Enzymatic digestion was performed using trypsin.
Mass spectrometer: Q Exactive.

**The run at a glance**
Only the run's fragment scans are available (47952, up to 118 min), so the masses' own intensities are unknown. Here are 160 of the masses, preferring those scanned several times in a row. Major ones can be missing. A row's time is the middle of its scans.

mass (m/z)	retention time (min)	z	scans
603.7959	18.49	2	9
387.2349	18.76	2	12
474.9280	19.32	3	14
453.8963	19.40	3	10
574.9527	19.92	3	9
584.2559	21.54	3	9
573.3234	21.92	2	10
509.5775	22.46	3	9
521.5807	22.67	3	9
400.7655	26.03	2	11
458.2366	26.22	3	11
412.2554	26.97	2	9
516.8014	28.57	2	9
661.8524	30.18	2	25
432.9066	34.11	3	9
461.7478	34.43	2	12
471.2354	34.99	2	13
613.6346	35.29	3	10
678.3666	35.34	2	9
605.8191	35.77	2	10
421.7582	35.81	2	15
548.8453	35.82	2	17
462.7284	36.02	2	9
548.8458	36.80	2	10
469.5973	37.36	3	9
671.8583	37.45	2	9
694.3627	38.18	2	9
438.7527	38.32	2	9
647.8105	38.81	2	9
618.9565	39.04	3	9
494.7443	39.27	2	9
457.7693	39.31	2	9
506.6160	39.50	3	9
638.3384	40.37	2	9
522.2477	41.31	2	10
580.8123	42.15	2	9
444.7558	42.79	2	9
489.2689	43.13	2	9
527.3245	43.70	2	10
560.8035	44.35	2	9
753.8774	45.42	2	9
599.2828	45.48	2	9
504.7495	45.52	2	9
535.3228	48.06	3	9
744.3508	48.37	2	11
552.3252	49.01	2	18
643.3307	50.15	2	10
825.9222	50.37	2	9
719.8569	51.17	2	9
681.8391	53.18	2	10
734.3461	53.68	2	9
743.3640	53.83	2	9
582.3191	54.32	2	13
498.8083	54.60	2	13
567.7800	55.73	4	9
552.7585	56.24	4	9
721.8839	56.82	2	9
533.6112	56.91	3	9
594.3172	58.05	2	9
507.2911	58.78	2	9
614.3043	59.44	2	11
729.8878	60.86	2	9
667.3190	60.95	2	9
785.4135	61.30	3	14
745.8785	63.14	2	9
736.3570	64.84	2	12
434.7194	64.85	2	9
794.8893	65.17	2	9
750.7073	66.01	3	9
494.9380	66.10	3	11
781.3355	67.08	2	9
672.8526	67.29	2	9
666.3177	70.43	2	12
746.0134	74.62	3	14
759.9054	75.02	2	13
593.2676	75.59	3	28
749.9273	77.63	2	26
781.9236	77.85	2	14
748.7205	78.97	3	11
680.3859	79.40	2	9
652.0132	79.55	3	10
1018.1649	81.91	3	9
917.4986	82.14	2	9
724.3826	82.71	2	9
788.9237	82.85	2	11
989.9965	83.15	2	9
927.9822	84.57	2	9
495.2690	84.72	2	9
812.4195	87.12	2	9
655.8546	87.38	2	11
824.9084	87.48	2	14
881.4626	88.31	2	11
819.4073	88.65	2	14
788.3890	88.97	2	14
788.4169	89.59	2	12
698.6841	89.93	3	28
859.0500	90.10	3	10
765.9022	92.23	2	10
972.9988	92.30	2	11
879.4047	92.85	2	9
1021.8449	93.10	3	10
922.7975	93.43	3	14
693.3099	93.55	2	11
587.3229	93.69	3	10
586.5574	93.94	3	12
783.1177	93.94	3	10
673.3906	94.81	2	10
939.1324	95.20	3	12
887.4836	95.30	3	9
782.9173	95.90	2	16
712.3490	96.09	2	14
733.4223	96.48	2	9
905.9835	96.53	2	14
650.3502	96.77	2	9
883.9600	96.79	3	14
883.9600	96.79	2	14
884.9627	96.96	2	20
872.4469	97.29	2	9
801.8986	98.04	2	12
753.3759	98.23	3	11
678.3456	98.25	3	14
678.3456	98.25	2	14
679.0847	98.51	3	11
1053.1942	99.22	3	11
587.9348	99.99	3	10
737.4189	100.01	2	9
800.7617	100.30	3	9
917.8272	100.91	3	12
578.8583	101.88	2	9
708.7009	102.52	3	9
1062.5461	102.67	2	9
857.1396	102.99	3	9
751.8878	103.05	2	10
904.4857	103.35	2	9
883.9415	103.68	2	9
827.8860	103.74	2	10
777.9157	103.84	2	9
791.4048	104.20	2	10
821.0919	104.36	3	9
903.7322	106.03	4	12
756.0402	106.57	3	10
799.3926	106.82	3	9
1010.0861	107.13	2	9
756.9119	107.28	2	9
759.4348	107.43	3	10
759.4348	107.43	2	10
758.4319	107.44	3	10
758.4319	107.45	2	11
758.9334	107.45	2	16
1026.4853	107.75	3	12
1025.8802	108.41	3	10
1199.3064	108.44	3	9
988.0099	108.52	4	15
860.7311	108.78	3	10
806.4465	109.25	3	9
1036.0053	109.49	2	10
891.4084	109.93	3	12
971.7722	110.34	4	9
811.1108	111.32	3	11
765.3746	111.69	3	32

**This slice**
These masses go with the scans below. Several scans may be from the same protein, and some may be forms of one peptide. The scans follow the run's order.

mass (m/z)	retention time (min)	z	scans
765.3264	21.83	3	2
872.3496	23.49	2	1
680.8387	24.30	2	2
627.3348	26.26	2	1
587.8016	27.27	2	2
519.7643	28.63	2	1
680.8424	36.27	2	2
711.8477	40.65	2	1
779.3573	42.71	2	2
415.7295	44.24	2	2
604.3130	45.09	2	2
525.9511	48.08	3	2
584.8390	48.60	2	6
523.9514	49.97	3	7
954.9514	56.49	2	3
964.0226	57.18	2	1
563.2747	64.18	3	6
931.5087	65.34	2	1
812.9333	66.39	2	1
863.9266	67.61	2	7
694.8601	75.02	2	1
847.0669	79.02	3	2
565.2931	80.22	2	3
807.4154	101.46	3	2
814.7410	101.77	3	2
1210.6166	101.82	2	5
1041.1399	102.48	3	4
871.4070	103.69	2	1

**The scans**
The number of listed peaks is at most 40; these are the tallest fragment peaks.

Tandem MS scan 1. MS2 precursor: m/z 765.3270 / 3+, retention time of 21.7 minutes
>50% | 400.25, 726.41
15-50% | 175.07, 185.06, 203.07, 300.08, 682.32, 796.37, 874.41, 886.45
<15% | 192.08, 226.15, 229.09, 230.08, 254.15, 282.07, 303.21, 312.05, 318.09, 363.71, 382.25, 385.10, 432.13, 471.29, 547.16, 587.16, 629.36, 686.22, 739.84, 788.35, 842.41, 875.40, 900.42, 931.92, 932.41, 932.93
Shortlist:
1. DSDNDGVNNSM[Oxidation]DKC[Carbamidomethyl]PGTAPGVK (firm)
Peak identities:
mz,ion
175.07,a2
185.06,b2-H2O
203.07,b2
229.09,internal NN
230.08,internal DN
254.15,internal PGV
300.08,b3-H2O
303.21,y3
318.09,b3
363.71,y8++
382.25,y4-H2O
400.25,y4
432.13,b4
471.29,y5
547.16,b5
587.16,b6-NH3
629.36,y7
682.32,y13++
686.22,b7-NH3
726.41,y8
796.37,y15++
842.41,y17-CH4SO++
874.41,y17++
886.45,y9
931.92,y18++

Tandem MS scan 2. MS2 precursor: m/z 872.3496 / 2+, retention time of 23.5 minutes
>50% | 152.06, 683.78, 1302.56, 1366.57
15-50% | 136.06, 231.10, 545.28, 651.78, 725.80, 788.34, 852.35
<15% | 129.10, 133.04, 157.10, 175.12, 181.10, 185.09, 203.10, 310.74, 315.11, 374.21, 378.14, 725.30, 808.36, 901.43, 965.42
Shortlist:
1. TEM[Oxidation]PGC[Carbamidomethyl]SLC[Carbamidomethyl]M[Oxidation]GNQAR (firm)
Peak identities:
mz,ion
133.04,immonium C(cam)
175.12,y1
203.10,a2
231.10,b2
315.11,internal PGC[Carbamidomethyl]
374.21,y3
378.14,b3
545.28,y5
683.78,y12++
788.34,y7-CH4SO
852.35,y7
901.43,y8-CH4SO
965.42,y8
1302.56,y12-CH4SO
1366.57,y12

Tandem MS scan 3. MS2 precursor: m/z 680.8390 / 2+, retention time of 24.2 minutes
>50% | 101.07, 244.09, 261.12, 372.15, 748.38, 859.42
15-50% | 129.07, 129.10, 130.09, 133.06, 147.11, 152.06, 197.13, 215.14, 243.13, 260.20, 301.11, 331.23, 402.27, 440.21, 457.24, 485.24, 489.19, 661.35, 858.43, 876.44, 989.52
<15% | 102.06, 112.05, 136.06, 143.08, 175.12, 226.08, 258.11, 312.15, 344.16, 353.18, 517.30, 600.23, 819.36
Shortlist:
1. AGDQIQSGSDAAIK (firm)
Peak identities:
mz,ion
101.07,a2
129.07,b2
129.10,y1-H2O
130.09,y1-NH3
143.08,internal AA
147.11,y1
226.08,b3-H2O
244.09,b3
258.11,internal DAA
260.20,y2
301.11,internal GDQ
331.23,y3
344.16,a4
372.15,b4
402.27,y4
457.24,a5
485.24,b5
517.30,y5
661.35,y7
748.38,y8
858.43,y9-H2O
859.42,y9-NH3
876.44,y9
989.52,y10

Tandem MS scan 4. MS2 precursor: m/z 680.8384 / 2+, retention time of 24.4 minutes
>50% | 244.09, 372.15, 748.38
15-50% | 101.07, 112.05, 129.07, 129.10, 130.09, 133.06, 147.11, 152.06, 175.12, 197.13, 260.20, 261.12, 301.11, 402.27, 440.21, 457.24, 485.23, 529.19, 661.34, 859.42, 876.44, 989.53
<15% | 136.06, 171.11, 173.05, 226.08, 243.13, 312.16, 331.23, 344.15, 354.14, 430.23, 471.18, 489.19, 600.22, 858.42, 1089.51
The same precursor as scan 3 and at about the same time. The peaks in common include that scan's y1, y2, y3, y4, y7, y8, y9 and y10.
Shortlist:
1. AGDQIQSGSDAAIK (firm)
Peak identities:
mz,ion
101.07,a2
129.07,b2
129.10,y1-H2O
130.09,y1-NH3
147.11,y1
173.05,internal GD
226.08,b3-H2O
244.09,b3
260.20,y2
301.11,internal GDQ
331.23,y3
344.15,a4
354.14,b4-H2O
372.15,b4
402.27,y4
457.24,a5
485.23,b5
661.34,y7
748.38,y8
858.42,y9-H2O
859.42,y9-NH3
876.44,y9
989.53,y10

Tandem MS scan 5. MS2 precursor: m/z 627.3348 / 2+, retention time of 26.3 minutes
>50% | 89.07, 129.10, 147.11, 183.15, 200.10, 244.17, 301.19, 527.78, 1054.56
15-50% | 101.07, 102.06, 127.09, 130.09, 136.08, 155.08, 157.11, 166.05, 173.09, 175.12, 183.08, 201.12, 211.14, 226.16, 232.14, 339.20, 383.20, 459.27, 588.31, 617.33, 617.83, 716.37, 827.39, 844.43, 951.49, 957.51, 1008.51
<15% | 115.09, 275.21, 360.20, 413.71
Shortlist:
1. AQPLQQEVQGR (firm)
Peak identities:
mz,ion
101.07,immonium Q
102.06,immonium E
157.11,y1-H2O
175.12,y1
183.08,b2-NH3
200.10,b2
232.14,y2
339.20,internal QPL
360.20,y3
413.71,y7-H2O++
459.27,y4
527.78,y9++
588.31,y5
716.37,y6
827.39,y7-NH3
844.43,y7
957.51,y8
1054.56,y9

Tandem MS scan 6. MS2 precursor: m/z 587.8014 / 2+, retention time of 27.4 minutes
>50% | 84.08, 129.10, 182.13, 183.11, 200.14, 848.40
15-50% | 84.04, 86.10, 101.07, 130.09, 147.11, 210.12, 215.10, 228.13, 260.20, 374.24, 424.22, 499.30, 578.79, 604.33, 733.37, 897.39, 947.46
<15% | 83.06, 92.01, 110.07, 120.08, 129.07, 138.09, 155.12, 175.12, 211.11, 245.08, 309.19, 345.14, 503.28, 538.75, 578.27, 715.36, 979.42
Shortlist:
1. QVVDETENLK (firm)
Peak identities:
mz,ion
84.04,immonium E-H2O
84.08,immonium K-NH3
86.10,immonium L/I
101.07,a1
129.10,y1-H2O
130.09,y1-NH3
147.11,y1
200.14,a2
210.12,b2-H2O
211.11,b2-NH3
215.10,internal VD
228.13,b2
245.08,internal DE
260.20,y2
309.19,b3-H2O
345.14,internal TEN
374.24,y3
424.22,b4-H2O
503.28,y4
578.79,p-H2O++
604.33,y5
715.36,y6-H2O
733.37,y6
848.40,y7
897.39,b8-H2O
947.46,y8

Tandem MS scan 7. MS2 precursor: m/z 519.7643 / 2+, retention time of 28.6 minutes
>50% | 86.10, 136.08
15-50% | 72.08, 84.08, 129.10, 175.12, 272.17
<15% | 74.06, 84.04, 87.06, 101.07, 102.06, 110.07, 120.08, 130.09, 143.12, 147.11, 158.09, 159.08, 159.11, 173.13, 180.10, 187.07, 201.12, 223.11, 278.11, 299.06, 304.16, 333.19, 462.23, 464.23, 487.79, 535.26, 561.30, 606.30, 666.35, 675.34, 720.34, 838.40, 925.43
Shortlist:
1. ISYNVESAR (firm)
Peak identities:
mz,ion
72.08,immonium V
84.04,immonium E-H2O
86.10,immonium L/I
87.06,immonium N
102.06,immonium E
136.08,immonium Y
158.09,y1-NH3
159.08,internal SA
173.13,a2
175.12,y1
201.12,b2
223.11,y4-NH3++
278.11,internal YN
333.19,y3
462.23,y4
561.30,y5
675.34,y6
838.40,y7
925.43,y8

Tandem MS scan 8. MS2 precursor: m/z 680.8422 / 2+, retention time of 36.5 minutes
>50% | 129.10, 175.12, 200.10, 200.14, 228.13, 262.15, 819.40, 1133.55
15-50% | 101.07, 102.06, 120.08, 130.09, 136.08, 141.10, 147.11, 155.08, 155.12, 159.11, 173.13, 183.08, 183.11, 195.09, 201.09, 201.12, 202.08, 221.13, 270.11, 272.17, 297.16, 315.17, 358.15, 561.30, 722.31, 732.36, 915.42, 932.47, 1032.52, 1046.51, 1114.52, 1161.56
Shortlist:
1. NLSNISENVSGAR (firm)
Peak identities:
mz,ion
102.06,immonium E
175.12,y1
200.14,a2
228.13,b2
297.16,b3-H2O
315.17,b3
732.36,y7
819.40,y8
932.47,y9
1046.51,y10
1133.55,y11

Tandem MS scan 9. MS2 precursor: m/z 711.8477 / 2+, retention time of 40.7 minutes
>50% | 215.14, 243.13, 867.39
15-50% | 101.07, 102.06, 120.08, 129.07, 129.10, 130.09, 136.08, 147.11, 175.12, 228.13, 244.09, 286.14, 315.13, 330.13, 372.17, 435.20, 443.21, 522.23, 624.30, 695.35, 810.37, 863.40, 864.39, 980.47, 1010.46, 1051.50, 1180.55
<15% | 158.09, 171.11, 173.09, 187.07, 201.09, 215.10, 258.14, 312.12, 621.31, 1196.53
Shortlist:
1. IEEALGDAATYGGR (firm)
Peak identities:
mz,ion
102.06,immonium E
136.08,immonium Y
158.09,y1-NH3
171.11,internal LG
173.09,internal AT
175.12,y1
187.07,internal DA
201.09,internal EA
215.14,a2
243.13,b2
244.09,internal GDA
286.14,internal LGD
312.12,internal EEA-H2O
315.13,internal GDAA
330.13,internal EEA
372.17,b3
435.20,y4-NH3
443.21,b4
624.30,y6
695.35,y7
810.37,y8
867.39,y9
980.47,y10
1051.50,y11
1180.55,y12

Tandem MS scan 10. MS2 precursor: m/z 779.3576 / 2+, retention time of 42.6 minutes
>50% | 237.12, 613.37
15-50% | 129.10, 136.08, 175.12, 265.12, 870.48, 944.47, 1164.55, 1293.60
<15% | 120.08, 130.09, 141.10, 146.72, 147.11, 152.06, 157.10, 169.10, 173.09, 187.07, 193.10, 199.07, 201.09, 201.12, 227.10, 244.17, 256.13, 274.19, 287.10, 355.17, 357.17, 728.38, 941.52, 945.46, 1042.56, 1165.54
Shortlist:
1. TYEGYSEDPEIVR (firm)
Peak identities:
mz,ion
136.08,immonium Y
175.12,y1
187.07,internal EG
227.10,internal PE
237.12,a2
265.12,b2
274.19,y2
613.37,y5
728.38,y6
944.47,y8
1164.55,y10
1293.60,y11

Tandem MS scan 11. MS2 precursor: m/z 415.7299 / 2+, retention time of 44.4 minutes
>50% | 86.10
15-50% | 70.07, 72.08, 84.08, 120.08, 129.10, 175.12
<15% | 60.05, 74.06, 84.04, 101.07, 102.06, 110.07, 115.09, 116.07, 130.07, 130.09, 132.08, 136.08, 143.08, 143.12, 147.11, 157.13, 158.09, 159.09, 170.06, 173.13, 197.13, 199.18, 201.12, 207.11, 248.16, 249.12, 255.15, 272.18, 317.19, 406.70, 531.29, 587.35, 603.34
Shortlist:
1. WLVDAAR (fair)
Peak identities:
mz,ion
72.08,immonium V
86.10,immonium L/I
158.09,y1-NH3
159.09,immonium W
175.12,y1
272.18,a2
317.19,y3
531.29,y5

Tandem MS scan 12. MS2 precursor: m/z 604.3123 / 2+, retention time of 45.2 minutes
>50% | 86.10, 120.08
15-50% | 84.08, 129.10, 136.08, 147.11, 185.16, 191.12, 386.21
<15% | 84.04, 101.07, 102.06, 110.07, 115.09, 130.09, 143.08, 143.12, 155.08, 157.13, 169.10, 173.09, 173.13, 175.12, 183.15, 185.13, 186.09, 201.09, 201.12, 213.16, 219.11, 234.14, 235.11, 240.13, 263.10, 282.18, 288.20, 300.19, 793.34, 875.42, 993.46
Shortlist:
1. AFIDLNGQNSK with an M+1 precursor (fair)
Peak identities:
mz,ion
84.04,immonium Q-NH3
84.08,immonium K-NH3
86.10,immonium L/I
101.07,immonium Q
120.08,immonium F
129.10,y1-H2O
130.09,y1-NH3
147.11,y1
186.09,internal GQ
191.12,a2
219.11,b2
234.14,y2
875.42,y8

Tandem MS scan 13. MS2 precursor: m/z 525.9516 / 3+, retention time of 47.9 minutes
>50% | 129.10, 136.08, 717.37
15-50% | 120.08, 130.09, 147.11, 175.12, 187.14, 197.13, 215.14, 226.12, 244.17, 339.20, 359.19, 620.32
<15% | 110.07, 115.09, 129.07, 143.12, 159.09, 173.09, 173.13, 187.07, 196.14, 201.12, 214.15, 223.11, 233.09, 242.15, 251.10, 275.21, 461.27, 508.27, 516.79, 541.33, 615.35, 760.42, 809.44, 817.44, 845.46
Shortlist:
1. ITLNM[Oxidation]GLGEAVADKK (good)
Peak identities:
mz,ion
129.10,y1-H2O
130.09,y1-NH3
147.11,y1
187.14,a2
197.13,b2-H2O
215.14,b2
275.21,y2
461.27,y4
760.42,y7
817.44,y8

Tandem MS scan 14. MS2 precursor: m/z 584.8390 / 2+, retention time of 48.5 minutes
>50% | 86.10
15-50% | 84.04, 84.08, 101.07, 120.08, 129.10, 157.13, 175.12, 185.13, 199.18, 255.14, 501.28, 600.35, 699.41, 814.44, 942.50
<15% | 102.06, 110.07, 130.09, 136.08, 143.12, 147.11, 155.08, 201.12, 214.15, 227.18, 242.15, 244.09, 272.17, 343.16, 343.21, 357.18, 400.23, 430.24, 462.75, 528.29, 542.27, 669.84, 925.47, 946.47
Shortlist:
1. NLDILVATPGR (firm)
Peak identities:
mz,ion
86.10,immonium L/I
175.12,y1
343.16,b3
430.24,y4
501.28,y5
600.35,y6

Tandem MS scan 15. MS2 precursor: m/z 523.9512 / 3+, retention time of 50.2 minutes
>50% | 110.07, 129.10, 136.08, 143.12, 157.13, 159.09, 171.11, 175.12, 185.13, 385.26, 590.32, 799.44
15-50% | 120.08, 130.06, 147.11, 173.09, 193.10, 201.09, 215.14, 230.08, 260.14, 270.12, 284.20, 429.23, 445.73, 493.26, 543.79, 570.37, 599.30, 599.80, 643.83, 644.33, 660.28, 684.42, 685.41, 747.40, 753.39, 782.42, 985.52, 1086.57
Shortlist:
1. LAVAETWDNGKPIR (firm)
Peak identities:
mz,ion
143.12,internal AV-CO
157.13,a2
159.09,immonium W
171.11,internal AV
173.09,internal AE-CO
175.12,y1
185.13,b2
201.09,internal AE
230.08,internal DN
284.20,b3
385.26,y3
493.26,y8++
543.79,y9++
570.37,y5
599.30,y10-H2O++
599.80,y10-H2O++ 13C
643.83,y11++
684.42,y6
753.39,b7-H2O
782.42,y7-NH3
799.44,y7
985.52,y8
1086.57,y9

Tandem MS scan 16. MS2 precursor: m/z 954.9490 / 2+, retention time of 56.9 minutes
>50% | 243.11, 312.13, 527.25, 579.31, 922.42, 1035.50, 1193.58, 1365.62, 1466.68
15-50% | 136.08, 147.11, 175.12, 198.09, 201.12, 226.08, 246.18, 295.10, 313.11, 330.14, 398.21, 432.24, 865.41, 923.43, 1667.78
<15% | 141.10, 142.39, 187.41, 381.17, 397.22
Shortlist:
1. QNSLTGDGTLGGNDFGEVK (firm)
Peak identities:
mz,ion
147.11,y1
201.12,internal SL
226.08,b2-NH3
243.11,b2
246.18,y2
312.13,b3-H2O
313.11,b3-NH3
330.14,b3
432.24,y4
527.25,b5-NH3
579.31,y5
865.41,y8
922.42,y9
1035.50,y10
1193.58,y12
1365.62,y14
1466.68,y15

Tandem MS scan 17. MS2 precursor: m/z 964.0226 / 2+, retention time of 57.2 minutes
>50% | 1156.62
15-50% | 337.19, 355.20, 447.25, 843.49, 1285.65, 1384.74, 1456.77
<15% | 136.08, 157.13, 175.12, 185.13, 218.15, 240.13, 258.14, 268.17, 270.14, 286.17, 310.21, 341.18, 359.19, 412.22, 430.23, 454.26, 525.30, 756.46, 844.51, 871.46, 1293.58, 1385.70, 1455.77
Shortlist:
1. AITSVAVEPTDSPVITQAK (firm)
Peak identities:
mz,ion
157.13,a2
185.13,b2
218.15,y2
240.13,internal SVA-H2O
258.14,internal SVA
268.17,b3-H2O
286.17,b3
310.21,internal PVI
355.20,b4-H2O
359.19,internal TSVA
430.23,y4-NH3
447.25,y4
454.26,b5-H2O
525.30,b6-H2O
756.46,y7
843.49,y8
1156.62,y11
1285.65,y12
1384.74,y13
1455.77,y14

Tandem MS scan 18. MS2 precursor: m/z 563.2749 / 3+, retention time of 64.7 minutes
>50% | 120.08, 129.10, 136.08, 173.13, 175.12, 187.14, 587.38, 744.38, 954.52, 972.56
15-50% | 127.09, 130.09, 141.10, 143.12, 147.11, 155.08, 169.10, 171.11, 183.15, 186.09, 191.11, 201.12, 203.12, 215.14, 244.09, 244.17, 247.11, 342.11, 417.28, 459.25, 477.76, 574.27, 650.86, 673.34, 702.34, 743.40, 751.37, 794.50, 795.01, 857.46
Shortlist:
1. ETM[Oxidation]GADIPLAVDHFR (firm)
Peak identities:
mz,ion
120.08,immonium F
175.12,y1
244.09,internal GAD
459.25,y3
477.76,y8++
574.27,y4
673.34,y5
744.38,y6
857.46,y7
954.52,y8

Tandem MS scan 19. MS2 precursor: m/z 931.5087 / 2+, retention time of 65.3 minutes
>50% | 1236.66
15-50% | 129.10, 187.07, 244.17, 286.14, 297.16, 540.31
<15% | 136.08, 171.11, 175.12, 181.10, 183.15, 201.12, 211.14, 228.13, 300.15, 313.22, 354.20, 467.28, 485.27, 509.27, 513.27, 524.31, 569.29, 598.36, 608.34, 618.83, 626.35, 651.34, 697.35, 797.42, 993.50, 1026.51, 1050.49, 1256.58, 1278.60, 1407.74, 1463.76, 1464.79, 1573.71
Shortlist:
1. GEVLGGLPLTQEQPAQPK (firm)
Peak identities:
mz,ion
129.10,y1-H2O
171.11,internal LG
183.15,internal LP-CO
187.07,b2
211.14,internal LP
228.13,internal LGG
244.17,y2
286.14,b3
297.16,internal QPA
485.27,a6
513.27,b6
540.31,y5
569.29,internal PLTQE
598.36,a7
608.34,b7-H2O
618.83,y11++
626.35,b7
651.34,y6-NH3
697.35,internal PLTQEQ
797.42,y7
1026.51,y9
1236.66,y11
1463.76,y14

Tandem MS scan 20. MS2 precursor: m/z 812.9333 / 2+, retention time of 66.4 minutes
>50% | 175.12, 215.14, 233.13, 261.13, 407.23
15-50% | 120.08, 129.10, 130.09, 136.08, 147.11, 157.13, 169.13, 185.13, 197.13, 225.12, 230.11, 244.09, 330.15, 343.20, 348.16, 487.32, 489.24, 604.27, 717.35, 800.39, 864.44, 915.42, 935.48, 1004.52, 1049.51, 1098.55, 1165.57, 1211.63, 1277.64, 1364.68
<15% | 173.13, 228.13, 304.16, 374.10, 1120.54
Shortlist:
1. ALTQLYATNEIPYK (firm)
Peak identities:
mz,ion
129.10,y1-H2O
130.09,y1-NH3
136.08,immonium Y
147.11,y1
157.13,a2
185.13,b2
343.20,internal LTQ
407.23,y3
864.44,y7
935.48,y8
1098.55,y9
1211.63,y10

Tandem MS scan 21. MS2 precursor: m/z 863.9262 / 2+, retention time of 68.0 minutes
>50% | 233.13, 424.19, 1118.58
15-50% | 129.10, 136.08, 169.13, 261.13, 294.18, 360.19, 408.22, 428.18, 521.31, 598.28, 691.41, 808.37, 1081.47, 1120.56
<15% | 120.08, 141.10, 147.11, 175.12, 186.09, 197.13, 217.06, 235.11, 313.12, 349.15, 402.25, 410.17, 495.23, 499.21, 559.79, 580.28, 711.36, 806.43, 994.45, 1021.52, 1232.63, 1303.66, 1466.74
Shortlist:
1. M[Oxidation]IYANPGSADAVINFK (firm)
Peak identities:
mz,ion
120.08,immonium F
129.10,y1-H2O
136.08,immonium Y
147.11,y1
186.09,internal AN
197.13,b2-CH4SO
233.13,a2
235.11,internal YA
261.13,b2
294.18,y2
349.15,internal YAN
360.19,b3-CH4SO
408.22,y3
424.19,b3
428.18,internal PGSAD
495.23,b4
499.21,internal PGSADA
521.31,y4
559.79,y11++
691.41,y6
806.43,y7
1021.52,y10
1118.58,y11
1232.63,y12
1303.66,y13

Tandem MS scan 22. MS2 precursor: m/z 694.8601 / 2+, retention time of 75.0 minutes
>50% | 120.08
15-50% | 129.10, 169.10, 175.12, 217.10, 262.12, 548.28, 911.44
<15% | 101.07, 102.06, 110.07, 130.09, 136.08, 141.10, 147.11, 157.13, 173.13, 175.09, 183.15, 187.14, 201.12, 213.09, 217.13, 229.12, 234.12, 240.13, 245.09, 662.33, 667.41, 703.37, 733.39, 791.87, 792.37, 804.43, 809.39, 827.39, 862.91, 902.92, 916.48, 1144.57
Shortlist:
1. FPDLNVAESLQR (fair)
Peak identities:
mz,ion
101.07,immonium Q
102.06,immonium E
120.08,immonium F
175.12,y1
217.13,a2
703.37,y6
916.48,y8
1144.57,y10

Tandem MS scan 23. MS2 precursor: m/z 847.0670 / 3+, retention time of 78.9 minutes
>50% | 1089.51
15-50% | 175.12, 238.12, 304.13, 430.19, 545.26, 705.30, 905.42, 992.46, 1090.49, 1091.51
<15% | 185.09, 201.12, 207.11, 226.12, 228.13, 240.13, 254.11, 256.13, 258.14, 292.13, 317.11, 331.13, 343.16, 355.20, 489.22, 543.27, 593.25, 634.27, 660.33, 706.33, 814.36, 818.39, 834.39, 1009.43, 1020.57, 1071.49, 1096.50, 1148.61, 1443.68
Shortlist:
1. ISNDLYQFDPGTVPSSLANEDEK (firm)
Peak identities:
mz,ion
185.09,internal PS
201.12,b2
238.12,internal PGT-H2O
256.13,internal PGT
258.14,y2-H2O
292.13,internal YQ
317.11,internal SND
343.16,internal NDL
355.20,internal PGTV
430.19,b4
543.27,b5
545.26,y10++
634.27,y5
705.30,y6
706.33,b6
818.39,y7
834.39,b7
905.42,y8
992.46,y9
1071.49,y10-H2O
1089.51,y10
1096.50,b9
1443.68,y14

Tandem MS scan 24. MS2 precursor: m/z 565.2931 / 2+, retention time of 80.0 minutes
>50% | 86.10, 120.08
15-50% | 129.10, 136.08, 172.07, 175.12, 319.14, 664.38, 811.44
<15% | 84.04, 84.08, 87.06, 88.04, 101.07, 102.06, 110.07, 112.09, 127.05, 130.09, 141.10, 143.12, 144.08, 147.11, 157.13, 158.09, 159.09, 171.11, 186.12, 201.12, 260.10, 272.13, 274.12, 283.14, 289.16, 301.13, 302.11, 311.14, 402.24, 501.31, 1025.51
Shortlist:
1. NGFFYVLNR (firm)
Peak identities:
mz,ion
86.10,immonium L/I
87.06,a1
112.09,immonium R-NH3
120.08,immonium F
136.08,immonium Y
144.08,a2
158.09,y1-NH3
172.07,b2
175.12,y1
272.13,y2-NH3
283.14,internal FY-CO
289.16,y2
301.13,b3-H2O
302.11,b3-NH3
311.14,internal FY
319.14,b3
402.24,y3
501.31,y4
664.38,y5
811.44,y6

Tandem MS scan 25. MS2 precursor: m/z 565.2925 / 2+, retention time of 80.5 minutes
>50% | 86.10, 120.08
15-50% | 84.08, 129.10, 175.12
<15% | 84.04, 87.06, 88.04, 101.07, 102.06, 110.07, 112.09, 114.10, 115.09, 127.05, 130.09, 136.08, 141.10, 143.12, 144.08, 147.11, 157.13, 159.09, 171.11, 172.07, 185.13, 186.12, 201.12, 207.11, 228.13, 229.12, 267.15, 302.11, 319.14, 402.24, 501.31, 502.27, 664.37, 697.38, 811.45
The same precursor as scan 24 and at about the same time. Recurring here: scan 24's b2, b3, y1, y3, y4, y5 and y6.
Shortlist:
1. NGFFYVLNR (firm)
Peak identities:
mz,ion
86.10,immonium L/I
87.06,a1
112.09,immonium R-NH3
120.08,immonium F
136.08,immonium Y
144.08,a2
172.07,b2
175.12,y1
228.13,internal LN
302.11,b3-NH3
319.14,b3
402.24,y3
501.31,y4
664.37,y5
811.45,y6

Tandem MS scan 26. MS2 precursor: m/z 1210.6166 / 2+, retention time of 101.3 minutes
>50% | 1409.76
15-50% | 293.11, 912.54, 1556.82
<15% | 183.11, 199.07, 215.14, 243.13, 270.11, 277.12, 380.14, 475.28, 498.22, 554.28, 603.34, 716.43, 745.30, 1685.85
Shortlist:
1. ELLSEYEFPGDDLPVIQGSALK (good)
Peak identities:
mz,ion
215.14,a2
243.13,b2
270.11,internal PGD
277.12,internal EF
293.11,internal EY
380.14,internal SEY
475.28,y5
498.22,internal PGDDL
554.28,b5-H2O
603.34,y6
716.43,y7
912.54,y9
1409.76,y14
1556.82,y15
1685.85,y16

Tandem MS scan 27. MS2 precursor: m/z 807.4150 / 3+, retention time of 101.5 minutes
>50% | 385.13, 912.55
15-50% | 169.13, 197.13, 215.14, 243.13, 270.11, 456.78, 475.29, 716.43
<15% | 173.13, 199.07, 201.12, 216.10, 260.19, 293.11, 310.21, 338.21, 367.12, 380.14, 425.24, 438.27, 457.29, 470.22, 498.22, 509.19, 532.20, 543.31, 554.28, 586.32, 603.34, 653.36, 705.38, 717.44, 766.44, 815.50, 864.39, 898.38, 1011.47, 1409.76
Same neutral mass as scan 26, at another charge and at about the same time. The peaks in common include that scan's b2, y5, y6, y7, y9 and y14.
Shortlist:
1. ELLSEYEFPGDDLPVIQGSALK (good)
Peak identities:
mz,ion
169.13,internal PV-CO
197.13,internal PV
201.12,y4-NH3++
215.14,a2
216.10,internal GSA
243.13,b2
260.19,y2
270.11,internal PGD
293.11,internal EY
310.21,internal LPV
338.21,b3-H2O
380.14,internal SEY
385.13,internal PGDD
425.24,b4-H2O
438.27,internal PVIQ
456.78,y9++
475.29,y5
498.22,internal PGDDL
509.19,internal SEYE
554.28,b5-H2O
586.32,y6-NH3
603.34,y6
705.38,y14++
716.43,y7
815.50,y8
864.39,b7
912.55,y9
1011.47,b8
1409.76,y14

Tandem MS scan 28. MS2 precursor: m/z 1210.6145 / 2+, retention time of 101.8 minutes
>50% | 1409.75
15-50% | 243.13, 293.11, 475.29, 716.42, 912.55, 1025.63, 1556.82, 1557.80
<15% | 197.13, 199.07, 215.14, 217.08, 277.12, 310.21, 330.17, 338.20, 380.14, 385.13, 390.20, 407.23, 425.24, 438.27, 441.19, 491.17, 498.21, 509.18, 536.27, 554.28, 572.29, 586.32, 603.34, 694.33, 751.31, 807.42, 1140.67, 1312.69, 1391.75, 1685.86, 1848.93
Same precursor as scan 26. Recurring here: that scan's b2, y5, y6, y7, y9, y14, y15 and y16.
Shortlist:
1. ELLSEYEFPGDDLPVIQGSALK (firm)
Peak identities:
mz,ion
197.13,internal PV
199.07,internal SE-H2O
215.14,a2
217.08,internal SE
243.13,b2
277.12,internal EF
293.11,internal EY
310.21,internal LPV
330.17,internal LSE
338.20,b3-H2O
380.14,internal SEY
385.13,internal PGDD
425.24,b4-H2O
438.27,internal PVIQ
441.19,internal DDLP
475.29,y5
498.21,internal PGDDL
509.18,internal SEYE
554.28,b5-H2O
572.29,b5
586.32,y6-NH3
603.34,y6
716.42,y7
912.55,y9
1025.63,y10
1391.75,y14-H2O
1409.75,y14
1556.82,y15
1685.86,y16
1848.93,y17

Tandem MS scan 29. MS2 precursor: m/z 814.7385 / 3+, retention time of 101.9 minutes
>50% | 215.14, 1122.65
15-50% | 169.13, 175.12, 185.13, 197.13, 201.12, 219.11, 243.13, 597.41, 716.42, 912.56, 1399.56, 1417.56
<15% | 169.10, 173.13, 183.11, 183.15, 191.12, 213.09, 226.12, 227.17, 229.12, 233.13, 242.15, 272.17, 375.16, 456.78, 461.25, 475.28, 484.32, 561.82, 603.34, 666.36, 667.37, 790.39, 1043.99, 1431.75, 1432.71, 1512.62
Shortlist:
1. ELLSEYEFPGDDLPVIQGSALK and a sodium ion in place of a proton (+21.982 Da), position not fixed by the fragments (tentative)
Peak identities:
mz,ion
169.13,internal PV-CO
185.13,internal AL
197.13,internal PV
201.12,y4-NH3++
215.14,a2
227.17,internal LL
229.12,internal DL
242.15,internal IQ
243.13,b2
456.78,y9++
475.28,y5
561.82,y11-H2O++
603.34,y6
716.42,y7
912.56,y9
1043.99,y19++
1122.65,y11-H2O
1399.56,b12-H2O
1417.56,b12
1431.75,y14
1512.62,b13-H2O

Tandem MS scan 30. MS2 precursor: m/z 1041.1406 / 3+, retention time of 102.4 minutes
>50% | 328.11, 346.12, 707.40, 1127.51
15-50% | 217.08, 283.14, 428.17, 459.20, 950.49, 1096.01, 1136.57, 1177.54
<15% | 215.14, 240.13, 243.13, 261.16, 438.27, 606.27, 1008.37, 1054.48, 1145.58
Shortlist:
1. DTELFYVPSNEWEM[Oxidation]DIWNEPTAYKK (good)
Peak identities:
mz,ion
215.14,internal EL-CO
217.08,b2
243.13,internal EL
261.16,internal LF
328.11,b3-H2O
346.12,b3
428.17,internal PSNE
438.27,y3
459.20,b4
606.27,b5
707.40,y6
950.49,y8
1127.51,y18++
1136.57,y9

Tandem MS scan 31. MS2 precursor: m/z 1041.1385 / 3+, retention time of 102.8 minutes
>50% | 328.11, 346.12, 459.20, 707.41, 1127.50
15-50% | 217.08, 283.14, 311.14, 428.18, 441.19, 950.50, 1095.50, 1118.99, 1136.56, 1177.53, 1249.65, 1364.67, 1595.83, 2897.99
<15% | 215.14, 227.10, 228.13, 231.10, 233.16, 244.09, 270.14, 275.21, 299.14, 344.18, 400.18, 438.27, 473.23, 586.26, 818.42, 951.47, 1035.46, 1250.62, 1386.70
The same precursor as scan 30 and at about the same time. The peaks in common include that scan's b2, b3, b4, y3, y6, y8, y9 and y18++.
Shortlist:
1. DTELFYVPSNEWEM[Oxidation]DIWNEPTAYKK (firm)
Peak identities:
mz,ion
217.08,b2
227.10,internal EP
231.10,internal TE
244.09,internal NE
270.14,internal PTA
275.21,y2
283.14,internal FY-CO
299.14,internal PSN
311.14,internal FY
328.11,b3-H2O
344.18,internal TEL
346.12,b3
428.18,internal PSNE
438.27,y3
441.19,b4-H2O
459.20,b4
707.41,y6
818.42,y7-H2O
950.50,y8
1035.46,y16++
1095.50,y18-CH4SO++
1118.99,y18-NH3++
1127.50,y18++
1136.56,y9
1249.65,y10
1364.67,y11

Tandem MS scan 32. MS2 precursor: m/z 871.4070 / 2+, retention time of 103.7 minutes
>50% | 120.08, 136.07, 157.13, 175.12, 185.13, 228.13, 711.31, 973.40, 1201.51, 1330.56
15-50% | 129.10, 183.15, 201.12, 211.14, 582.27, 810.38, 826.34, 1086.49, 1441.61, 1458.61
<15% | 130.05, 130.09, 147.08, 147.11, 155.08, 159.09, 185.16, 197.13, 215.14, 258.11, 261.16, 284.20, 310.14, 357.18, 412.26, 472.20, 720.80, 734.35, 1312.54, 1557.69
Shortlist:
1. ALVQEDIFDEFMER (firm)
Peak identities:
mz,ion
120.08,immonium F
157.13,a2
175.12,y1
185.13,b2
228.13,internal VQ
258.11,internal QE
261.16,internal IF
284.20,b3
357.18,internal VQE
412.26,b4
472.20,internal VQED
582.27,y4
711.31,y5
720.80,y11-H2O++
826.34,y6
973.40,y7
1086.49,y8
1201.51,y9
1312.54,y10-H2O
1330.56,y10
1458.61,y11
1557.69,y12

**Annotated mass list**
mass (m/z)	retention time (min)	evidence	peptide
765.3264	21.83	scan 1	DSDNDGVNNSM[Oxidation]DKC[Carbamidomethyl]PGTAPGVK
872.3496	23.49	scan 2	TEM[Oxidation]PGC[Carbamidomethyl]SLC[Carbamidomethyl]M[Oxidation]GNQAR
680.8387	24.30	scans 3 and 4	AGDQIQSGSDAAIK
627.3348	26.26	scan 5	AQPLQQEVQGR
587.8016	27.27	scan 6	QVVDETENLK
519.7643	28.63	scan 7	ISYNVESAR
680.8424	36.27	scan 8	NLSNISENVSGAR
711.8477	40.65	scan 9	IEEALGDAATYGGR
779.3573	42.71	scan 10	TYEGYSEDPEIVR
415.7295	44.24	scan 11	WLVDAAR (uncertain)
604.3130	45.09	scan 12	AFIDLNGQNSK with an M+1 precursor (uncertain)
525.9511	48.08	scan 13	ITLNM[Oxidation]GLGEAVADKK
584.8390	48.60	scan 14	NLDILVATPGR
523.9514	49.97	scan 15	LAVAETWDNGKPIR
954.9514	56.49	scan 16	QNSLTGDGTLGGNDFGEVK
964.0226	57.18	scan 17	AITSVAVEPTDSPVITQAK
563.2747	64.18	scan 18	ETM[Oxidation]GADIPLAVDHFR
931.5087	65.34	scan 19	GEVLGGLPLTQEQPAQPK
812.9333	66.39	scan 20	ALTQLYATNEIPYK
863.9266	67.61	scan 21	M[Oxidation]IYANPGSADAVINFK
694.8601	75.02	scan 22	FPDLNVAESLQR (uncertain)
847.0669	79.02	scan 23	ISNDLYQFDPGTVPSSLANEDEK
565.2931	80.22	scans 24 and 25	NGFFYVLNR
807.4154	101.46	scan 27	ELLSEYEFPGDDLPVIQGSALK
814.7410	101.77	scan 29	ELLSEYEFPGDDLPVIQGSALK, carrying a sodium ion in place of a proton (+21.982 Da) at an undetermined site (only a guess)
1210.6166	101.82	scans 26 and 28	ELLSEYEFPGDDLPVIQGSALK
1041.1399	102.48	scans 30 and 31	DTELFYVPSNEWEM[Oxidation]DIWNEPTAYKK
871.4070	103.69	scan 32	ALVQEDIFDEFMER